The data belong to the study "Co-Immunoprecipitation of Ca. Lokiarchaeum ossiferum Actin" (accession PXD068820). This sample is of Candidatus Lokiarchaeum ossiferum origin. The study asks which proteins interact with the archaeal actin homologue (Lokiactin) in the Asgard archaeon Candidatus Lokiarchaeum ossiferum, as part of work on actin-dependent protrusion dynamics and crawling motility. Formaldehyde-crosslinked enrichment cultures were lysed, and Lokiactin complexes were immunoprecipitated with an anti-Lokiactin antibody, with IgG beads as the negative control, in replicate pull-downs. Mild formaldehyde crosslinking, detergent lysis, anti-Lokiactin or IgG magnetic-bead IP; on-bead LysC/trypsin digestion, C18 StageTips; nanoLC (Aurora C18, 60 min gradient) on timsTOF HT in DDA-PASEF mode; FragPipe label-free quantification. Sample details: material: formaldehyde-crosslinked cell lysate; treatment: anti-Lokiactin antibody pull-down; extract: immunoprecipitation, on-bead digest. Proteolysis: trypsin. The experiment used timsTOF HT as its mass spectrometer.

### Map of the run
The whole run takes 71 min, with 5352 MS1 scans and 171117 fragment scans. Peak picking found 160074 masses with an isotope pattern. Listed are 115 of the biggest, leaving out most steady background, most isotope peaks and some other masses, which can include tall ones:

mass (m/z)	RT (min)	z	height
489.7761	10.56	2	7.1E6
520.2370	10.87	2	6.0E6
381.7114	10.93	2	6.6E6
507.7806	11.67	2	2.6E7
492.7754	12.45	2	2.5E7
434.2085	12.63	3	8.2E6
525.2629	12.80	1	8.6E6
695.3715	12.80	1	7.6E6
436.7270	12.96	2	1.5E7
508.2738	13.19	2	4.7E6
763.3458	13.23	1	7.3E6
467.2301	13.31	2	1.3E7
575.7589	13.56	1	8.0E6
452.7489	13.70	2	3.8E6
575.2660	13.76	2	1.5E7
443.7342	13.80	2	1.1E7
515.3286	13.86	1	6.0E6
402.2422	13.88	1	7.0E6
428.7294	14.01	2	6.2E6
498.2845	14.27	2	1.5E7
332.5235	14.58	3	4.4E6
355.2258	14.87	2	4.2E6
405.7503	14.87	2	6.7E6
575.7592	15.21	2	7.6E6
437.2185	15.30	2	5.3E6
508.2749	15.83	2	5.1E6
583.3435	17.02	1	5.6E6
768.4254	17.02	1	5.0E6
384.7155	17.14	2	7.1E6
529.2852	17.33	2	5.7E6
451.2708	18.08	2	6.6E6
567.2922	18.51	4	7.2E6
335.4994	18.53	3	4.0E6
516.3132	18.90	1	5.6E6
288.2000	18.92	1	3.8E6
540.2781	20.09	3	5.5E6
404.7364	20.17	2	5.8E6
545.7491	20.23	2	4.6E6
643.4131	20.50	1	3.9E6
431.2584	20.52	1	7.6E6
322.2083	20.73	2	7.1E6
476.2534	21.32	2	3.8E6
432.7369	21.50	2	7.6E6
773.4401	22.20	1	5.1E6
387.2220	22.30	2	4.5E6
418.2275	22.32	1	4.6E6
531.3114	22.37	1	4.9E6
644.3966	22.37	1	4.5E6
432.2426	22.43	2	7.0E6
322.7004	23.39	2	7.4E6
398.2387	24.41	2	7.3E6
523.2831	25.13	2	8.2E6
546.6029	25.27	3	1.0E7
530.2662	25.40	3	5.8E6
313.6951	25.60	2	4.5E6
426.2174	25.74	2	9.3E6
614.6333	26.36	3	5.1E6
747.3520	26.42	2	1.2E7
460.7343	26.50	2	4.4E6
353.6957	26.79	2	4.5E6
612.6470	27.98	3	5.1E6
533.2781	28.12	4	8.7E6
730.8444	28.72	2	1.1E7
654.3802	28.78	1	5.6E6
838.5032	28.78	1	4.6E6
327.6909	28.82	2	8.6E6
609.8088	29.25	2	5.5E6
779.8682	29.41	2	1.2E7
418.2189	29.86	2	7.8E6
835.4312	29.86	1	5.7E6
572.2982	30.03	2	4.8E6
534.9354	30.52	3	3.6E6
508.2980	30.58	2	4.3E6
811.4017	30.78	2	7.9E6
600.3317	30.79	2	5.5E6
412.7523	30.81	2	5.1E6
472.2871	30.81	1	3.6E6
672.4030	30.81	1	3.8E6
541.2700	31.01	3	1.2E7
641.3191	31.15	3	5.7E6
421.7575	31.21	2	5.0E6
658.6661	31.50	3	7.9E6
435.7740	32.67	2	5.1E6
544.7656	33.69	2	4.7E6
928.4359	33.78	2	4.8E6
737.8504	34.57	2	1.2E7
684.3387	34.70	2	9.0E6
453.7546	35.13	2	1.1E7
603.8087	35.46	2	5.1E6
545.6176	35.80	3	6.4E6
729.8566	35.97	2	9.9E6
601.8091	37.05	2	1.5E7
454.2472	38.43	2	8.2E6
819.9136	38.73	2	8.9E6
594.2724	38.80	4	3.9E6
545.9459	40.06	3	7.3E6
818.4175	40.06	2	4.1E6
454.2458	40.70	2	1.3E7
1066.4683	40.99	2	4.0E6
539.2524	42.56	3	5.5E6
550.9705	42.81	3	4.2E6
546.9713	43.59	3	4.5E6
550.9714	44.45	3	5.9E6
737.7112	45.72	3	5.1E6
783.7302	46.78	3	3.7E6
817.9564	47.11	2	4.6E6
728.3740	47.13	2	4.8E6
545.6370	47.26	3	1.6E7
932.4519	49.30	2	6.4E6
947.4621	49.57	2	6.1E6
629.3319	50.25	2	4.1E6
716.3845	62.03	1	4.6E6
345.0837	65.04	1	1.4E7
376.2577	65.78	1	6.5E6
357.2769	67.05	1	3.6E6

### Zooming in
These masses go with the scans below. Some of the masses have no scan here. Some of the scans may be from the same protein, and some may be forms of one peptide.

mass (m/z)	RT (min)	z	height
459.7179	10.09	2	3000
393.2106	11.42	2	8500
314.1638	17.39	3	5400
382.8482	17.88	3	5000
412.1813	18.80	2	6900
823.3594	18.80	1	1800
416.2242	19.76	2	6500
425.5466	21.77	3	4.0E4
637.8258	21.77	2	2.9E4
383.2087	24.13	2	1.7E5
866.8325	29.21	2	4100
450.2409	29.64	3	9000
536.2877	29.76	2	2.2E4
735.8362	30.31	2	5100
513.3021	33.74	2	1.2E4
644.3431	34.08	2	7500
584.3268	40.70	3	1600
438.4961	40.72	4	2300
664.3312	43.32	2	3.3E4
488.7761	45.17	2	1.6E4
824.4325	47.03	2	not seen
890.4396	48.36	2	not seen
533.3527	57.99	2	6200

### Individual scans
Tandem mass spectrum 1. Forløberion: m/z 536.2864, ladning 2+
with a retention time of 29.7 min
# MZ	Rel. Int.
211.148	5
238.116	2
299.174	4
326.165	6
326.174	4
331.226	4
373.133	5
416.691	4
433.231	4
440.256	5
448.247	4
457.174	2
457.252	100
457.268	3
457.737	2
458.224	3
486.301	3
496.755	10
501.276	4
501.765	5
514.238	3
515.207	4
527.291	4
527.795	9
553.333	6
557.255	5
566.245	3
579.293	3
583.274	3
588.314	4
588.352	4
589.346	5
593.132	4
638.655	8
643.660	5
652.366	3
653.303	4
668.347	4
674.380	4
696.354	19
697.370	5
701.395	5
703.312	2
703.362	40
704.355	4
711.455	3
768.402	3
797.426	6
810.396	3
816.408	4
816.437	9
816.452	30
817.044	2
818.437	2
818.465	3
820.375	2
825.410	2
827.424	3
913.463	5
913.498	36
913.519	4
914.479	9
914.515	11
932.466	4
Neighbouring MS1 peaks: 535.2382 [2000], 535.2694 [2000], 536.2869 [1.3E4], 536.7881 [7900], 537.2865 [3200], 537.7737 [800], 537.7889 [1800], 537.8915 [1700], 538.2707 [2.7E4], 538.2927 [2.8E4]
Putative peptide: ASPLDQEIAK (85%); else none of these (15%)
Protein: HEAT repeat domain-containing protein (NEF87_004405, A0ABY6HX82)
Peak assignments:
457.252	y8++
703.362	y6+
913.498	y8+
816.452	y7+
696.354	internal PLDQEI
373.133	internal DQE
448.247	y8-H2O++
527.291	parent-H2O++
583.274	internal PLDQE
238.116	b3-H2O+

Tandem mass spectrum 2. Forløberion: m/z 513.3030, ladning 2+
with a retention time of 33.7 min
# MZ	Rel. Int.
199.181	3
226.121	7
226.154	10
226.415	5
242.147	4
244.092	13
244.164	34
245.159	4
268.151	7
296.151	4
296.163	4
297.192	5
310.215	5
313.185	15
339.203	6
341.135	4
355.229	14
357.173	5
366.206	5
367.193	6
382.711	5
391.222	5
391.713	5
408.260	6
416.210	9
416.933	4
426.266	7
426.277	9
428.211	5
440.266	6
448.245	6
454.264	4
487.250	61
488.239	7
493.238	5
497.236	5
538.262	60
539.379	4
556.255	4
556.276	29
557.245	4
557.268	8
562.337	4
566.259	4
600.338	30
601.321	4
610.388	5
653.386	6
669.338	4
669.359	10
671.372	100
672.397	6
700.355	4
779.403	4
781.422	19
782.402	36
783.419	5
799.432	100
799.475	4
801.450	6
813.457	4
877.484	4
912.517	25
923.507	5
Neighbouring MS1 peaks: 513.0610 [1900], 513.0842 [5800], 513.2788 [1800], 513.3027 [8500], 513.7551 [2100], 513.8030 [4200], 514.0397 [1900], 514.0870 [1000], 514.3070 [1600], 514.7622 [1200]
Putative peptide: LLQALAGDPK (99%)
Protein: HEAT repeat domain-containing protein (NEF87_004405, A0ABY6HX82)
Peak assignments:
799.432	y8+
671.372	y7+
487.250	y5+
782.402	y8-NH3+
244.164	y2+
600.338	y6+
912.517	y9+
781.422	y8-H2O+
313.185	internal LQA
355.229	b3+
244.092	internal AGD
226.154	y2-H2O+
416.210	y4+
426.266	b4+
448.245	y9-NH3++
408.260	b4-H2O+
391.713	y8-NH3++
357.173	internal LAGD
610.388	b6+
242.147	internal LQ
199.181	a2+

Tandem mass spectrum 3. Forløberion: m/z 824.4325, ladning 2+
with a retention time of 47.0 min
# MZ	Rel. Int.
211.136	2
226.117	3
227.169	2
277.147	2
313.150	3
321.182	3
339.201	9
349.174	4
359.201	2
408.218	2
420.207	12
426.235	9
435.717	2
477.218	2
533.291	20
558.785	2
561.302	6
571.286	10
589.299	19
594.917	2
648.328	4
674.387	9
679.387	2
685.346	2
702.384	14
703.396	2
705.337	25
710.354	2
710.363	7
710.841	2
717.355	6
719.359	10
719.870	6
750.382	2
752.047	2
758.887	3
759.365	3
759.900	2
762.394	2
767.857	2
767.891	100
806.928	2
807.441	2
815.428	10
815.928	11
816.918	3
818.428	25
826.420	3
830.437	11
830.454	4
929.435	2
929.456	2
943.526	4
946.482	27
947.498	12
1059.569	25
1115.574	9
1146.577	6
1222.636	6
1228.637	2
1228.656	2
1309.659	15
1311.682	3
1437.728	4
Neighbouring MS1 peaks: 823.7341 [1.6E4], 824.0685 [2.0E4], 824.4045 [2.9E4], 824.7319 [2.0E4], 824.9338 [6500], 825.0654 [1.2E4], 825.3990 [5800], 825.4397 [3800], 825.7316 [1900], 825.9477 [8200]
Putative peptide: IPQSYIQLGDIASDK (99%)
Protein: HEAT repeat domain-containing protein (NEF87_004405, A0ABY6HX82)
Peak assignments:
767.891	y14++
946.482	y9+
818.428	y8+
1059.569	y10+
705.337	y7+
533.291	y5+
589.299	b5+
1309.659	y12+
702.384	b6+
420.207	y4+
815.928	parent-NH3++
830.437	b7+
719.359	y13++
815.428	parent-H2O++
571.286	b5-H2O+
426.235	b4+
674.387	a6+
1115.574	b10+
339.201	b3+
710.363	y13-H2O++
1222.636	y11+
717.355	internal PQSYIQ
561.302	a5+
943.526	b8+
648.328	y6+
349.174	y3+
1437.728	y13+
758.887	y14-H2O++
313.150	internal PQS
759.365	y14-NH3++
226.117	internal PQ
929.456	y9-NH3+
685.346	b6-NH3+
710.841	y13-NH3++
408.218	b4-H2O+
1228.656	b11+

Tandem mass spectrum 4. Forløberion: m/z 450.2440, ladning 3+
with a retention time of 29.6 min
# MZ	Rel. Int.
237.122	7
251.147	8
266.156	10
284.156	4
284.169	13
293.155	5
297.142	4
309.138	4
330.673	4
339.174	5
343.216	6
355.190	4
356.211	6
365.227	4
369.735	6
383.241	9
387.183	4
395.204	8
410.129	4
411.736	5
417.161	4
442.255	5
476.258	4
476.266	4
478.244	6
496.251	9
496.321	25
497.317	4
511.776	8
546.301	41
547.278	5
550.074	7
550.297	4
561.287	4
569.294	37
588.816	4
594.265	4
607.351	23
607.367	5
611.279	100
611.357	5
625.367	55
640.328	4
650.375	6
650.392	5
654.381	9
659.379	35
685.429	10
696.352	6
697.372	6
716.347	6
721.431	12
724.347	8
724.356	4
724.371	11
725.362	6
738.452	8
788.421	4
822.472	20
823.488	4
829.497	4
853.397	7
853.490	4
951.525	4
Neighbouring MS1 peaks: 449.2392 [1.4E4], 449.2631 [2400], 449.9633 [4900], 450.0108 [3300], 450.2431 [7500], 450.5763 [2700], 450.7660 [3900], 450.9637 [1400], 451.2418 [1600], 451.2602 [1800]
Putative peptide: HISGTDLELVHK (99%)
Protein: Small ribosomal subunit protein uS13 (rps13, A0ABY6I0N7)
Peak assignments:
611.279	b6+
625.367	y5+
496.321	y4+
607.351	y5-H2O+
284.169	y2+
721.431	y6-NH3+
383.241	y3+
496.251	b5+
251.147	b2+
395.204	b4+
738.452	y6+
853.397	b8+
478.244	b5-H2O+
369.735	y6++
365.227	y3-H2O+
853.490	y7+
724.356	b7+
297.142	b6-H2O++

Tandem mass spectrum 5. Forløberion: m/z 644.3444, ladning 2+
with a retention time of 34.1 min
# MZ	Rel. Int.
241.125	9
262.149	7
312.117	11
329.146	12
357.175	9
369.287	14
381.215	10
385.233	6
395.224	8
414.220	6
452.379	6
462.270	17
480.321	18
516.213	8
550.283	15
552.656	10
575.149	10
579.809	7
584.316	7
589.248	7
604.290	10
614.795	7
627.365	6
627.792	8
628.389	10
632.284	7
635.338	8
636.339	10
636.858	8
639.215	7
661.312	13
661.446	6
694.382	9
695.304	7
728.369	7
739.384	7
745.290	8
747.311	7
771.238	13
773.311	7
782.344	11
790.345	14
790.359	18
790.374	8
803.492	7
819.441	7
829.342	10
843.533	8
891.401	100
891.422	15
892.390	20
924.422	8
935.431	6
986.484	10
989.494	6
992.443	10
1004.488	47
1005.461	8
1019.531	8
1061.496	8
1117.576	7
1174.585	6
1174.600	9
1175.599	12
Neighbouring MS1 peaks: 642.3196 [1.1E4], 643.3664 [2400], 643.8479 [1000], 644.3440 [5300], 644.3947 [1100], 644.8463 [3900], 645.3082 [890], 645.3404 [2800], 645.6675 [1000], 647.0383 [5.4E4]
Putative peptide: IGLLTEEQQEK (99%)
Protein: Small ribosomal subunit protein uS13 (rps13, A0ABY6I0N7)
Peak assignments:
891.401	y7+
1004.488	y8+
480.321	b5-H2O+
790.359	y6+
550.283	y9-H2O++
661.312	y5+
1175.599	y10+ isotope
986.484	y8-H2O+
1174.600	y10+
635.338	parent-H2O++
1117.576	y9+
627.365	b6+

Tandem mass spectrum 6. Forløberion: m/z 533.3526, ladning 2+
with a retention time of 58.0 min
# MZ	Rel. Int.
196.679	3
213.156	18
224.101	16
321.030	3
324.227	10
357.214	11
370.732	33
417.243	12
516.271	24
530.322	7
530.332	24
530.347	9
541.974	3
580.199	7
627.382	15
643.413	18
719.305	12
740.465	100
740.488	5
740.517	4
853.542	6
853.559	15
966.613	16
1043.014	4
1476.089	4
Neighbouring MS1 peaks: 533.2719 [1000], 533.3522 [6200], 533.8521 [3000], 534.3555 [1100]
Putative peptide: VLLPILIER (99%)
Protein: ADP-L-glycero-D-manno-heptose-6-epimerase (NEF87_004327, A0ABY6HYU7)
Peak assignments:
740.465	y6+
370.732	y6++
530.332	y4+
213.156	b2+
643.413	y5+
853.559	y7+
417.243	y3+
324.227	internal LLP

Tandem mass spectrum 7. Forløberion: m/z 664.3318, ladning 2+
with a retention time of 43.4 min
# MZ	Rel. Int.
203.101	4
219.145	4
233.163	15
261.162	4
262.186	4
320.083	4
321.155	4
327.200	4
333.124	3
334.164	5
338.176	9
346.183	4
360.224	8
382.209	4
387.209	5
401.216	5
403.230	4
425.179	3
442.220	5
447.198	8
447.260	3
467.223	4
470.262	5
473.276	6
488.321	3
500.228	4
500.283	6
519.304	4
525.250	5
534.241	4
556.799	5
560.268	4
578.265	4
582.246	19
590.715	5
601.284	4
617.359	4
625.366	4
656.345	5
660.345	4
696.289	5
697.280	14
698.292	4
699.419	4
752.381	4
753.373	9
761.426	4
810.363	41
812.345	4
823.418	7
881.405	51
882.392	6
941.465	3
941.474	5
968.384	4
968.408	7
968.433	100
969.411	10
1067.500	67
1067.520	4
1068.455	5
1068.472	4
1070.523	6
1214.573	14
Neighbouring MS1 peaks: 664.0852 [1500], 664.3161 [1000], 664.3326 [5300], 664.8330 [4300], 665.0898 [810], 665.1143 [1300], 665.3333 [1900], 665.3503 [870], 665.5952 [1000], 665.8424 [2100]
Putative peptide: IFVSALDDEYR (99%)
Protein: HEAT repeat domain-containing protein (NEF87_004405, A0ABY6HX82)
Peak assignments:
968.433	y8+
1067.500	y9+
881.405	y7+
810.363	y6+
582.246	y4+
233.163	a2+
697.280	y5+
1214.573	y10+
338.176	y2+
360.224	b3+
500.283	b5-H2O+
525.250	y9-H2O++
467.223	y3+
321.155	y2-NH3+
261.162	b2+
447.260	b4+

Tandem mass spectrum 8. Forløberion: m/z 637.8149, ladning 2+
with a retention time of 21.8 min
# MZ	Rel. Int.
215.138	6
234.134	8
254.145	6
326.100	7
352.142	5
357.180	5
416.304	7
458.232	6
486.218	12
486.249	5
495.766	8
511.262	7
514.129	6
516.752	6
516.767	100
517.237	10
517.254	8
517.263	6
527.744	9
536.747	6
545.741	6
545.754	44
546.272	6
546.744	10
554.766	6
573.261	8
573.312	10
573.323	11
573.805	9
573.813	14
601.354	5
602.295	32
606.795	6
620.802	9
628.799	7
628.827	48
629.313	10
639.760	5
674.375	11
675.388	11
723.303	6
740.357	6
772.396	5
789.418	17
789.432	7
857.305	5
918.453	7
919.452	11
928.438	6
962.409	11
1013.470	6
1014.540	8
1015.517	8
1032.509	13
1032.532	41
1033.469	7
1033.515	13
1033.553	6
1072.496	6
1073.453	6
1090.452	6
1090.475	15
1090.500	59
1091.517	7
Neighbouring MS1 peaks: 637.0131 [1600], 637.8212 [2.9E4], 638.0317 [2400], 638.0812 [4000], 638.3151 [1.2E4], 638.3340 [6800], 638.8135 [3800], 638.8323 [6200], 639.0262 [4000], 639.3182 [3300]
Putative peptide: ALGDEDEEIRK (99%)
Protein: HEAT repeat domain-containing protein (NEF87_004405, A0ABY6HX82)
Peak assignments:
1090.500	y9+
545.754	y9++
602.295	y10++
789.418	y6+
486.218	b5+
674.375	y5+
517.237	y8++
629.313	parent-NH3++
416.304	y3+
1033.469	y8+
918.453	y7+
628.799	parent-H2O++
1072.496	y9-H2O+
536.747	y9-H2O++
772.396	y6-NH3+
357.180	b4+

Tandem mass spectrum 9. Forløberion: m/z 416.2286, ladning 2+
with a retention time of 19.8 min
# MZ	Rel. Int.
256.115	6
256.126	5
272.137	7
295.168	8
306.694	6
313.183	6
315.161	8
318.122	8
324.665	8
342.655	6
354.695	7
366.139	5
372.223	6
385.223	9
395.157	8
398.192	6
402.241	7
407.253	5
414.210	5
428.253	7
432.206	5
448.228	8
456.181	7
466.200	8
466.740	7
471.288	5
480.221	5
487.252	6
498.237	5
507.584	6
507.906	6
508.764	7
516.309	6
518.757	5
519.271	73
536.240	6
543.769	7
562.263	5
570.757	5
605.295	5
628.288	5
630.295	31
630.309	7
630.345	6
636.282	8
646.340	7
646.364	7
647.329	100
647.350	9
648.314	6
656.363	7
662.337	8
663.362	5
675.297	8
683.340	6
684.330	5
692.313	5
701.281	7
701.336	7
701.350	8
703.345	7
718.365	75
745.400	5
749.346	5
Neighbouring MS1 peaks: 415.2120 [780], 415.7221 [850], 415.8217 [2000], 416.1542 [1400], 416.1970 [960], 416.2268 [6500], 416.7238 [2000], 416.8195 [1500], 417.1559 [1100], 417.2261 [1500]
Putative peptide: LAQAIC[+57.0215]R (90%)
Protein: Small ribosomal subunit protein uS13 (rps13, A0ABY6I0N7)
Peak assignments:
647.329	y5+
718.365	y6+
519.271	y4+
318.122	y2-NH3+
448.228	y3+
701.336	y6-NH3+
630.309	y5-NH3+
313.183	b3+

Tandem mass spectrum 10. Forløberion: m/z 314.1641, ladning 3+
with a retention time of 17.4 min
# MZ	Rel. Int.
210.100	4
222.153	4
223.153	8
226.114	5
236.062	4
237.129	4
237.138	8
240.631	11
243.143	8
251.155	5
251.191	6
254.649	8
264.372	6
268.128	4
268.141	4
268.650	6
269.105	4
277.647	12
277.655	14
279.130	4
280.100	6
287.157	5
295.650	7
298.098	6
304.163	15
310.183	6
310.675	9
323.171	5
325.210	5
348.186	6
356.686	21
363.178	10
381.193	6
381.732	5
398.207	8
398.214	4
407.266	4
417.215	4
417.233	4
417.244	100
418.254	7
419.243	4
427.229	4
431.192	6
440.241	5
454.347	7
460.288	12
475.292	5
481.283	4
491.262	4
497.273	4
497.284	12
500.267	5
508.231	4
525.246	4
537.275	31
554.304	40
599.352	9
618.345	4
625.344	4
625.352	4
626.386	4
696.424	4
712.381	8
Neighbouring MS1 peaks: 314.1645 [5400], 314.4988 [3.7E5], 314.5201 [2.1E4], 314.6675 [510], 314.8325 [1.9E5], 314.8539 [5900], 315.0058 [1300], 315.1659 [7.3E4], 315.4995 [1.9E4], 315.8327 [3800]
Putative peptide: EVSAHLER (98%)
Protein: HEAT repeat domain-containing protein (NEF87_004405, A0ABY6HX82)
Peak assignments:
417.244	y3+
554.304	y4+
537.275	y4-NH3+
356.686	y6++
304.163	y2+
277.655	y4++
712.381	y6+
268.650	y4-H2O++
625.344	y5+

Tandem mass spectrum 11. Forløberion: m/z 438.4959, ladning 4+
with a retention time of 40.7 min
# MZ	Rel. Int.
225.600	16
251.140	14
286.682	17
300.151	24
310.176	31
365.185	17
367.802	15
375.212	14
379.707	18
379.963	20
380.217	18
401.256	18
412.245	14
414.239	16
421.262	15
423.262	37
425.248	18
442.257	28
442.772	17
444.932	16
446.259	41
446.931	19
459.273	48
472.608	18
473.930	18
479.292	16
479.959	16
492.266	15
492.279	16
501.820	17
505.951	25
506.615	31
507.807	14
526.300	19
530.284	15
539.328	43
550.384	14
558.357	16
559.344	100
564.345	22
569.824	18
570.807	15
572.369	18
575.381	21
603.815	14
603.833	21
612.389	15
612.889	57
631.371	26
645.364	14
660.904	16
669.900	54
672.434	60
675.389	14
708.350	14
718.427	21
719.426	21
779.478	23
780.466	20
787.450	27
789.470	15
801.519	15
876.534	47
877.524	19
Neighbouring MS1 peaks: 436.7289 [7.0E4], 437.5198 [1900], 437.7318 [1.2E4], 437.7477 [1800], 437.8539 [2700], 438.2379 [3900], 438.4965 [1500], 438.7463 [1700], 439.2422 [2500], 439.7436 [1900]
Putative peptide: SNNPDAIRPLIHLYK (90%)
Protein: HEAT repeat domain-containing protein (NEF87_004405, A0ABY6HX82)
Peak assignments:
669.900	y11++
423.262	y3+
310.176	y2+
718.427	y12++
446.931	y11+++
479.292	y12+++
660.904	y11-H2O++
612.389	y10++

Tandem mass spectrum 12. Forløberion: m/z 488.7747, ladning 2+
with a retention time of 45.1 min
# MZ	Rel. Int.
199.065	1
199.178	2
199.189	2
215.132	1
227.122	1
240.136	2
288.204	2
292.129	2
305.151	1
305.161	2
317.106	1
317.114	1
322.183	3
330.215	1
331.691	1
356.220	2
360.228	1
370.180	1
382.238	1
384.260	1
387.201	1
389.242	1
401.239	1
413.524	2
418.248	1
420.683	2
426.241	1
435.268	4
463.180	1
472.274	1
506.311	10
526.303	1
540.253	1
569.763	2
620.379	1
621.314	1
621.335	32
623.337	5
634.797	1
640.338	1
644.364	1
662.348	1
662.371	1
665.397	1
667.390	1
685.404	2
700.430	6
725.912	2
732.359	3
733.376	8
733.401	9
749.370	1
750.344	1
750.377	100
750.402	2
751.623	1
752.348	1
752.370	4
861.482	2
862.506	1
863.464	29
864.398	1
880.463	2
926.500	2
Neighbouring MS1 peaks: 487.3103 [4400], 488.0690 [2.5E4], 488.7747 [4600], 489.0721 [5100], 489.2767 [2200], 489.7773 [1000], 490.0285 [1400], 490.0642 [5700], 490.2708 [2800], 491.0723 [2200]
Putative peptide: LIEDALFR (99%)
Protein: HEAT repeat domain-containing protein (NEF87_004405, A0ABY6HX82)
Peak assignments:
750.377	y6+
621.335	y5+
863.464	y7+
506.311	y4+
435.268	y3+
322.183	y2+
732.359	y6-H2O+
199.178	a2+
356.220	b3+
305.161	y2-NH3+
418.248	y3-NH3+

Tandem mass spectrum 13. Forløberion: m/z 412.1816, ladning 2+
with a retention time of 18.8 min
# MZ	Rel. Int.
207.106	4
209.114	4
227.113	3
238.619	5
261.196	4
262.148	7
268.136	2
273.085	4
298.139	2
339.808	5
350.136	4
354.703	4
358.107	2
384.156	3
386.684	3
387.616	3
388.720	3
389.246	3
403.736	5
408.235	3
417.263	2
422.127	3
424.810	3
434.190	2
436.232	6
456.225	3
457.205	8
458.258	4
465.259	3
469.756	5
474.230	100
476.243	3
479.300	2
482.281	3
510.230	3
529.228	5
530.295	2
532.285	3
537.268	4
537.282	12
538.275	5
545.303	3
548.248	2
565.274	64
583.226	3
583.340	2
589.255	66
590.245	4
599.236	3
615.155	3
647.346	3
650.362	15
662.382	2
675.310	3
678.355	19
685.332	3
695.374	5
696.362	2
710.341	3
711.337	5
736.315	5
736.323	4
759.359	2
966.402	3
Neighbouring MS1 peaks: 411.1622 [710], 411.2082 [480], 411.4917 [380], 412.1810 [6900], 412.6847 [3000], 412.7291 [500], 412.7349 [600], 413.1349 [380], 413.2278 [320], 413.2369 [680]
Putative peptide: SFDPDSR (98%)
Protein: ADP-L-glycero-D-manno-heptose-6-epimerase (NEF87_004327, A0ABY6HYU7)
Peak assignments:
474.230	y4+
589.255	y5+
457.205	y4-NH3+
262.148	y2+
350.136	b3+
736.323	y6+
456.225	y4-H2O+

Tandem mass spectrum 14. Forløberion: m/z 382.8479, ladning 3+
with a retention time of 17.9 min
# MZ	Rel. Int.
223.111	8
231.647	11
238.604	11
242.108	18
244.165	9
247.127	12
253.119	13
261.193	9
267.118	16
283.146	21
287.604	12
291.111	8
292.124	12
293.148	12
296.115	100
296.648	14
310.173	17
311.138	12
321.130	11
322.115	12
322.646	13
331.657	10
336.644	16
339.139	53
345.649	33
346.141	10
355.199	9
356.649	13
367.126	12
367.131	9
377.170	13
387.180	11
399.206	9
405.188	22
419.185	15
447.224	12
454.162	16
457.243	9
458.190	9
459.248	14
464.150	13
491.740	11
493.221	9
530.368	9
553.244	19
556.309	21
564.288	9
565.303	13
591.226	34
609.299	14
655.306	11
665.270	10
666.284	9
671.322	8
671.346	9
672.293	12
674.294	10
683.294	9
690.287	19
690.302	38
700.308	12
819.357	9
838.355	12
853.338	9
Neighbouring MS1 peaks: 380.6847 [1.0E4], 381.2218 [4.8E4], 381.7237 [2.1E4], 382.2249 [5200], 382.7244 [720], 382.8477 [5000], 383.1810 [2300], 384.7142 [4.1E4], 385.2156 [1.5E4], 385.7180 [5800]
Putative peptide: HSNHDVFYK (99%)
Protein: Uncharacterized protein (NEF87_000115, A0ABY6HJX2)
Peak assignments:
296.115	b5++
339.139	b3+
690.302	b6+
591.226	b5+
345.649	b6++
556.309	y4+
310.173	y2+
336.644	b6-H2O++
419.185	b7++
377.170	parent-NH3+++
287.604	b5-NH3++
293.148	y2-NH3+
322.115	b3-NH3+
311.138	internal FY
672.293	b6-H2O+
238.604	b4++
321.130	b3-H2O+
457.243	y3+
819.357	b7-H2O+
458.190	b4-H2O+
367.131	internal NHD
671.346	y5+

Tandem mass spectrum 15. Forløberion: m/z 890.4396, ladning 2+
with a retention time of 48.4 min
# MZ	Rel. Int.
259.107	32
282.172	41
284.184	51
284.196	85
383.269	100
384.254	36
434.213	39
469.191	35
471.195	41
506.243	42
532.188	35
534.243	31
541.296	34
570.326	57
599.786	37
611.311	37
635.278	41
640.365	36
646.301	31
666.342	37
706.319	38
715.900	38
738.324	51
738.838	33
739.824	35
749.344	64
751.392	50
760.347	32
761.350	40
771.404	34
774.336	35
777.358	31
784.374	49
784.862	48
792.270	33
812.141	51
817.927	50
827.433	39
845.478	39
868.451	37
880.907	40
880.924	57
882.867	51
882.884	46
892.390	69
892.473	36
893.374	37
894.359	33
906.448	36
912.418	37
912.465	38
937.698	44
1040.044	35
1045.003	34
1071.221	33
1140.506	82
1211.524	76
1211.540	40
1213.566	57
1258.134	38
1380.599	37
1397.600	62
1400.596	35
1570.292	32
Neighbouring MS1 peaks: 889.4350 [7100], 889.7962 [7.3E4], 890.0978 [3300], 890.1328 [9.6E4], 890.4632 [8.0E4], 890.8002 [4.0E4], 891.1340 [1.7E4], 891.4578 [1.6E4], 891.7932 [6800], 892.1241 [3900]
Putative peptide: VLAVGEATFDAAEMEAR (99%)
Protein: PUA domain-containing protein (NEF87_004129, A0ABY6HWE2)
Peak assignments:
383.269	b4+
284.196	b3+
1140.506	y10+
892.390	y8+
1397.600	y13+
506.243	y4+
635.278	y5+
1211.540	y11+
706.319	y6+
1380.599	y13-NH3+
640.365	b7+
739.824	y14-H2O++
777.358	y7+

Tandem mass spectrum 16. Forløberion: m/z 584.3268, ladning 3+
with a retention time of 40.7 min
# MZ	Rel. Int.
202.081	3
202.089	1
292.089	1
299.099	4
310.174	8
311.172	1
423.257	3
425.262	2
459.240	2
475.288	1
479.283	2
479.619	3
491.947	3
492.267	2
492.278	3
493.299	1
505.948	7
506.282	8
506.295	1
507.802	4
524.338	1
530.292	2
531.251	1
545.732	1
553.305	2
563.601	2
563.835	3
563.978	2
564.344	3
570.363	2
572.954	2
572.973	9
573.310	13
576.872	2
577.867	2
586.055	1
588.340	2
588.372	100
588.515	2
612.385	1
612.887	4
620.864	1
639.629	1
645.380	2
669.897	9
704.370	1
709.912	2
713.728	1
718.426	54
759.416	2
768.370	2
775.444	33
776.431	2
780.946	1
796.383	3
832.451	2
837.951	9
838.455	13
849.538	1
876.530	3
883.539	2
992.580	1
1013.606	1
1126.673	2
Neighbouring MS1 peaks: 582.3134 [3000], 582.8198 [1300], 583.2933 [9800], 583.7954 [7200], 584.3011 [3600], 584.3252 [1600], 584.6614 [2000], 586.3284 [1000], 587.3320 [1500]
Same neutral mass as scan 11, at another charge and at about the same time. Recurring here: that scan's y2+, y3+, y10++, y11++, y12++ and y12+++.
Putative peptide: SNNPDAIRPLIHLYK (99%)
Protein: HEAT repeat domain-containing protein (NEF87_004405, A0ABY6HX82)
Peak assignments:
718.426	y12++
775.444	y13++
669.897	y11++
310.174	y2+
299.099	b3-NH3+
202.081	b2+
423.257	y3+
576.872	y9++
883.539	y7+
832.451	y14++
709.912	y12-NH3++
479.283	y12+++
553.305	internal PDAIR
612.385	y10++

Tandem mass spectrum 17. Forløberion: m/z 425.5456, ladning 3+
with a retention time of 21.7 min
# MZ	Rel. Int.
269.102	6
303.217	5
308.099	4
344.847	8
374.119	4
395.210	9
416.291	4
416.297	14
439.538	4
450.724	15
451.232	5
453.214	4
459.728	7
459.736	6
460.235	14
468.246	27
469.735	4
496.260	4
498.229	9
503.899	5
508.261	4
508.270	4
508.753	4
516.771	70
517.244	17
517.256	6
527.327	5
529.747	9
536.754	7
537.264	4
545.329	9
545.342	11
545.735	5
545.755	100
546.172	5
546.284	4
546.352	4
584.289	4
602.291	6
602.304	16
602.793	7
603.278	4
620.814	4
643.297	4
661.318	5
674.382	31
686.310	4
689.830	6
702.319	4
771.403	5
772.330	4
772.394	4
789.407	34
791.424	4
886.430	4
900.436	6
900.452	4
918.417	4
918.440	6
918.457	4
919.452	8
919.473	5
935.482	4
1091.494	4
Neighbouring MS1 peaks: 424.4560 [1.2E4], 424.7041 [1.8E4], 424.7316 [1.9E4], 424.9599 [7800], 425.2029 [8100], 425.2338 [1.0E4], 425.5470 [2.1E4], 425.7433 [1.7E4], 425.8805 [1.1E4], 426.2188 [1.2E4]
Same neutral mass as scan 8, in a different charge state and at about the same time. Recurring here: scan 8's y3+, y5+, y6+, y7+, y8++, y9++ and y10++.
Putative peptide: ALGDEDEEIRK (99%)
Protein: HEAT repeat domain-containing protein (NEF87_004405, A0ABY6HX82)
Peak assignments:
545.755	y9++
789.407	y6+
674.382	y5+
517.244	y8++
450.724	y7-H2O++
416.297	y3+
545.342	y4+
395.210	y6++
602.793	y10++ isotope
459.728	y7++
536.754	y9-H2O++
602.291	y10++
900.436	y7-H2O+
527.327	y4-H2O+
771.403	y6-H2O+
303.217	y2+
772.394	y6-NH3+
374.119	internal EDE
918.457	y7+

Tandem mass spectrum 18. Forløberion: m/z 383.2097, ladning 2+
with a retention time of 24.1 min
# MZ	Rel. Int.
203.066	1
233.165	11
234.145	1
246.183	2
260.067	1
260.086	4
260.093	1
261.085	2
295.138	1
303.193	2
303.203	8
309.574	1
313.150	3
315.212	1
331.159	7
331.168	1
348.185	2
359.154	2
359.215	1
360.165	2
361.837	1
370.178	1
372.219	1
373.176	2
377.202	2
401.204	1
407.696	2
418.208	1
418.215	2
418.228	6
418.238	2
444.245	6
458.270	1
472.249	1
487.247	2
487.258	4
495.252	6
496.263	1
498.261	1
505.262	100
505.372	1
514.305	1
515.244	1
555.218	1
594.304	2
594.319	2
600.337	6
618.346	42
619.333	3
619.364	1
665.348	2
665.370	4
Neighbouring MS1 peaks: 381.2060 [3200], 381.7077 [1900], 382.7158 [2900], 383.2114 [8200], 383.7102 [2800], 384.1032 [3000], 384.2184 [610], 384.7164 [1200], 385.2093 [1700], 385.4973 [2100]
Putative peptide: unassigned

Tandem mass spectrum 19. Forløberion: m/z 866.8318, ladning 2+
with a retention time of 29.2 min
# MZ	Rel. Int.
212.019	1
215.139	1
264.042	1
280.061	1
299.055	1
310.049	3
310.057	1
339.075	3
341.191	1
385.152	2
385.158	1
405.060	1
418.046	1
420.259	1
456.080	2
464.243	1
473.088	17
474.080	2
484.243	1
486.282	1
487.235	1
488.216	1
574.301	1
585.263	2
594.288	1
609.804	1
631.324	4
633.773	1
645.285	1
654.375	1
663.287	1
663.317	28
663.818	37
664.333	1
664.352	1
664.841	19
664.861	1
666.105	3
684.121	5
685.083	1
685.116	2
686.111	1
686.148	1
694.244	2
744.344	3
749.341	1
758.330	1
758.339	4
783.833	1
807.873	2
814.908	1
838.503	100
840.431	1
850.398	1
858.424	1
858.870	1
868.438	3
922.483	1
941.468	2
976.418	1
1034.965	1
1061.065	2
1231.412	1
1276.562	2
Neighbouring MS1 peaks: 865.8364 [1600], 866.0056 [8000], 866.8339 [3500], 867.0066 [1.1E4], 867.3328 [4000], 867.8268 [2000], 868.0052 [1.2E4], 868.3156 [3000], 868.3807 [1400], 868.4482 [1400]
Putative peptide: none found

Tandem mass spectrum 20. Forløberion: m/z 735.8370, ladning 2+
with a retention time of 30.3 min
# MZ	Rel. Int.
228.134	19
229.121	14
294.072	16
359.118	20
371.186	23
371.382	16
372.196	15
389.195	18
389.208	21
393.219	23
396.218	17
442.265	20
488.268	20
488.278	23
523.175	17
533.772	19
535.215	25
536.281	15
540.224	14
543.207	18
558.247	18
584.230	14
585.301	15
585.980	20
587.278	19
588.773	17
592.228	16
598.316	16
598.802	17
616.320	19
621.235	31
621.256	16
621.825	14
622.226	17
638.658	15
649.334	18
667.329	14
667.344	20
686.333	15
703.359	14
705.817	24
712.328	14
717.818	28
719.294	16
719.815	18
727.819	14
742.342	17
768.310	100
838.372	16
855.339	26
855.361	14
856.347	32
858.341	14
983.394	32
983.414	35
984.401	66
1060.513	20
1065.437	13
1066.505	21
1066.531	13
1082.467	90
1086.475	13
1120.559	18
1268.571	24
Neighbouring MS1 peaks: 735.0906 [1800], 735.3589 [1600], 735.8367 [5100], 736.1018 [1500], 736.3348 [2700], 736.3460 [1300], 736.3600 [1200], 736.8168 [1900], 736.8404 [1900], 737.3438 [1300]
Putative peptide: TTSVVQSFNRGDC[+57.0215] (99%)
Peak assignments:
768.310	y6+
1082.467	y9+
983.394	y8+
621.235	y5+
855.339	y7+
1268.571	y11+
371.186	b4-H2O+
389.208	b4+
488.268	b5+
616.320	b6+
1120.559	b10+
294.072	y2+
598.316	b6-H2O+
686.333	b7-NH3+
703.359	b7+
1065.437	y9-NH3+

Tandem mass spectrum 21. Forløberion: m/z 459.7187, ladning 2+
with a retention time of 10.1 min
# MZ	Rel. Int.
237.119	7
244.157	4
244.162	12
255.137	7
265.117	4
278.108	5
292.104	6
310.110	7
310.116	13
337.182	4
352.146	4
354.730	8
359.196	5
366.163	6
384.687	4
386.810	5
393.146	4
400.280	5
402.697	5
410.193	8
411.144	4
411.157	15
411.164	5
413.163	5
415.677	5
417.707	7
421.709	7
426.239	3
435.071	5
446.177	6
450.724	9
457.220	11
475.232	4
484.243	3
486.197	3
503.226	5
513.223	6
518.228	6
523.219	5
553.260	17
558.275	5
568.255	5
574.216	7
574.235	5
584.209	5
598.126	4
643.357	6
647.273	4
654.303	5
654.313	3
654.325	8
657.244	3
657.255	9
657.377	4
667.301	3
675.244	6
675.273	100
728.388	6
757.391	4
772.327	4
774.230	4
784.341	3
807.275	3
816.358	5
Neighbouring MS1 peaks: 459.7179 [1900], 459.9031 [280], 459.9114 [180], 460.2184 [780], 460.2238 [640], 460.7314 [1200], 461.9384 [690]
Putative peptide: TYTHGDPK (98%)
Protein: YkgJ family cysteine cluster protein (NEF87_001395, A0ABY6HNX7)
Peak assignments:
675.273	b6+
310.116	internal HGD
244.162	y2+
657.255	b6-H2O+
654.325	y6+
366.163	b3+
503.226	b4+
359.196	y3+
411.164	internal THGD
772.327	b7+
265.117	b2+
475.232	a4+

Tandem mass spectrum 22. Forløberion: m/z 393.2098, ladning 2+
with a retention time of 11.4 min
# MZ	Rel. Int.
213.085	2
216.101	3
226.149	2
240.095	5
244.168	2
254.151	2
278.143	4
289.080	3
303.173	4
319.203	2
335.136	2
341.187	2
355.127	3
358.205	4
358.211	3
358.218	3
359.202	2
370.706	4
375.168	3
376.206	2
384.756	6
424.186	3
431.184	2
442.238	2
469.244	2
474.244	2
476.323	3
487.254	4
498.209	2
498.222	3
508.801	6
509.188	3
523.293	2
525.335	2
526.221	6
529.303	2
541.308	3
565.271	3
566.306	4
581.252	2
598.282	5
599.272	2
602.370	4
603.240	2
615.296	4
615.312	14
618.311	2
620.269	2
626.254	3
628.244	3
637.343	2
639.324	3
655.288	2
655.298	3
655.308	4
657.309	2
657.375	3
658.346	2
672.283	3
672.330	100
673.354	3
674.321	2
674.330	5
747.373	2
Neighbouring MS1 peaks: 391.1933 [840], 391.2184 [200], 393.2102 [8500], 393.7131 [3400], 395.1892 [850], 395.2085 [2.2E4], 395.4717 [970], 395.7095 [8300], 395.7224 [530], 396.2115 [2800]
Putative peptide: IGQENPK (98%)
Protein: HEAT repeat domain-containing protein (NEF87_004405, A0ABY6HX82)
Peak assignments:
672.330	y6+
615.312	y5+
598.282	y5-NH3+
487.254	y4+
655.308	y6-NH3+
358.211	y3+
244.168	y2+
469.244	y4-H2O+
341.187	y3-NH3+

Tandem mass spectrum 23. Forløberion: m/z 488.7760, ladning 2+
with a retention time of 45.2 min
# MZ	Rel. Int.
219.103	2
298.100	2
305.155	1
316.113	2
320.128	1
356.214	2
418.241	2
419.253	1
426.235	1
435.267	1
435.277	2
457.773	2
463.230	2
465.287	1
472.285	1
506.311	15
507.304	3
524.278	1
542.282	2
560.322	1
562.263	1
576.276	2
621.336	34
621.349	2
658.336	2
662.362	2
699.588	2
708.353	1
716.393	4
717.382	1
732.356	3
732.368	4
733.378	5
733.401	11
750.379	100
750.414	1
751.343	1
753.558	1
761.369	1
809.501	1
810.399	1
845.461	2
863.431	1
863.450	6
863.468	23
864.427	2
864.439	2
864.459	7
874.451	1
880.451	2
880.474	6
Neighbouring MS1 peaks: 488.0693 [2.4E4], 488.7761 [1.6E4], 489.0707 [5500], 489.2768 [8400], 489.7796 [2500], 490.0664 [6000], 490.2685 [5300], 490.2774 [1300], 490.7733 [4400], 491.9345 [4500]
The same precursor as scan 12 and at about the same time. The peaks in common include that scan's b3+, y3+, y4+, y5+, y6+ and y7+.
Putative peptide: LIEDALFR (99%)
Protein: HEAT repeat domain-containing protein (NEF87_004405, A0ABY6HX82)
Peak assignments:
750.379	y6+
621.336	y5+
863.468	y7+
506.311	y4+
732.368	y6-H2O+
356.214	b3+
845.461	y7-H2O+
316.113	internal EDA
418.241	y3-NH3+
542.282	b5+
305.155	y2-NH3+
435.267	y3+
524.278	b5-H2O+

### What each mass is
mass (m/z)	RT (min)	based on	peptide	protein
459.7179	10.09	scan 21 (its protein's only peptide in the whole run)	TYTHGDPK	YkgJ family cysteine cluster protein (A0ABY6HNX7) (rests on one peptide)
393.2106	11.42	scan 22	IGQENPK	HEAT repeat domain-containing protein (A0ABY6HX82)
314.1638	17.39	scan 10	EVSAHLER	HEAT repeat domain-containing protein (A0ABY6HX82)
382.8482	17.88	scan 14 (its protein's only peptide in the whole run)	HSNHDVFYK	Uncharacterized protein (A0ABY6HJX2) (rests on one peptide)
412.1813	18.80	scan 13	SFDPDSR	ADP-L-glycero-D-manno-heptose-6-epimerase (A0ABY6HYU7)
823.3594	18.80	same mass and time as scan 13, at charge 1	SFDPDSR	ADP-L-glycero-D-manno-heptose-6-epimerase (A0ABY6HYU7)
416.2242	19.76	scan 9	LAQAIC[+57.0215]R	rps13
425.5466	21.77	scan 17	ALGDEDEEIRK	HEAT repeat domain-containing protein (A0ABY6HX82)
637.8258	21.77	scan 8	ALGDEDEEIRK	HEAT repeat domain-containing protein (A0ABY6HX82)
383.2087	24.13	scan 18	unlabelled	-
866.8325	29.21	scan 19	unlabelled	-
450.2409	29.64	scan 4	HISGTDLELVHK	rps13
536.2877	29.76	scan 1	ASPLDQEIAK	HEAT repeat domain-containing protein (A0ABY6HX82)
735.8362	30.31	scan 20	TTSVVQSFNRGDC[+57.0215]	-
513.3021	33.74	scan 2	LLQALAGDPK	HEAT repeat domain-containing protein (A0ABY6HX82)
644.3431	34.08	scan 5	IGLLTEEQQEK	rps13
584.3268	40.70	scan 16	SNNPDAIRPLIHLYK	HEAT repeat domain-containing protein (A0ABY6HX82)
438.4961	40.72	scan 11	SNNPDAIRPLIHLYK	HEAT repeat domain-containing protein (A0ABY6HX82)
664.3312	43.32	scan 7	IFVSALDDEYR	HEAT repeat domain-containing protein (A0ABY6HX82)
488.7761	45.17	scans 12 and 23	LIEDALFR	HEAT repeat domain-containing protein (A0ABY6HX82)
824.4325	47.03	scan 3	IPQSYIQLGDIASDK	HEAT repeat domain-containing protein (A0ABY6HX82)
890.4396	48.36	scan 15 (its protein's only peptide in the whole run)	VLAVGEATFDAAEMEAR	PUA domain-containing protein (A0ABY6HWE2) (rests on one peptide)
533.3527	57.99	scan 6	VLLPILIER	ADP-L-glycero-D-manno-heptose-6-epimerase (A0ABY6HYU7)

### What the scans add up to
- Scans 1, 2, 3, 7, 8, 10, 11, 12, 16, 17, 22 and 23: 9 peptides of HEAT repeat domain-containing protein (NEF87_004405, A0ABY6HX82). These scans cover residues 22-31, 92-101, 125-135, 160-178, 242-256, 264-278 and 306-320 of its 337 residues.
- Scans 4, 5 and 9: 3 peptides of Small ribosomal subunit protein uS13 (rps13, A0ABY6I0N7). These scans cover residues 66-72, 87-97 and 128-139 of its 186 residues.
- Scans 6 and 13: 2 peptides of ADP-L-glycero-D-manno-heptose-6-epimerase (NEF87_004327, A0ABY6HYU7). These scans cover residues 15-23 and 266-272 of its 344 residues.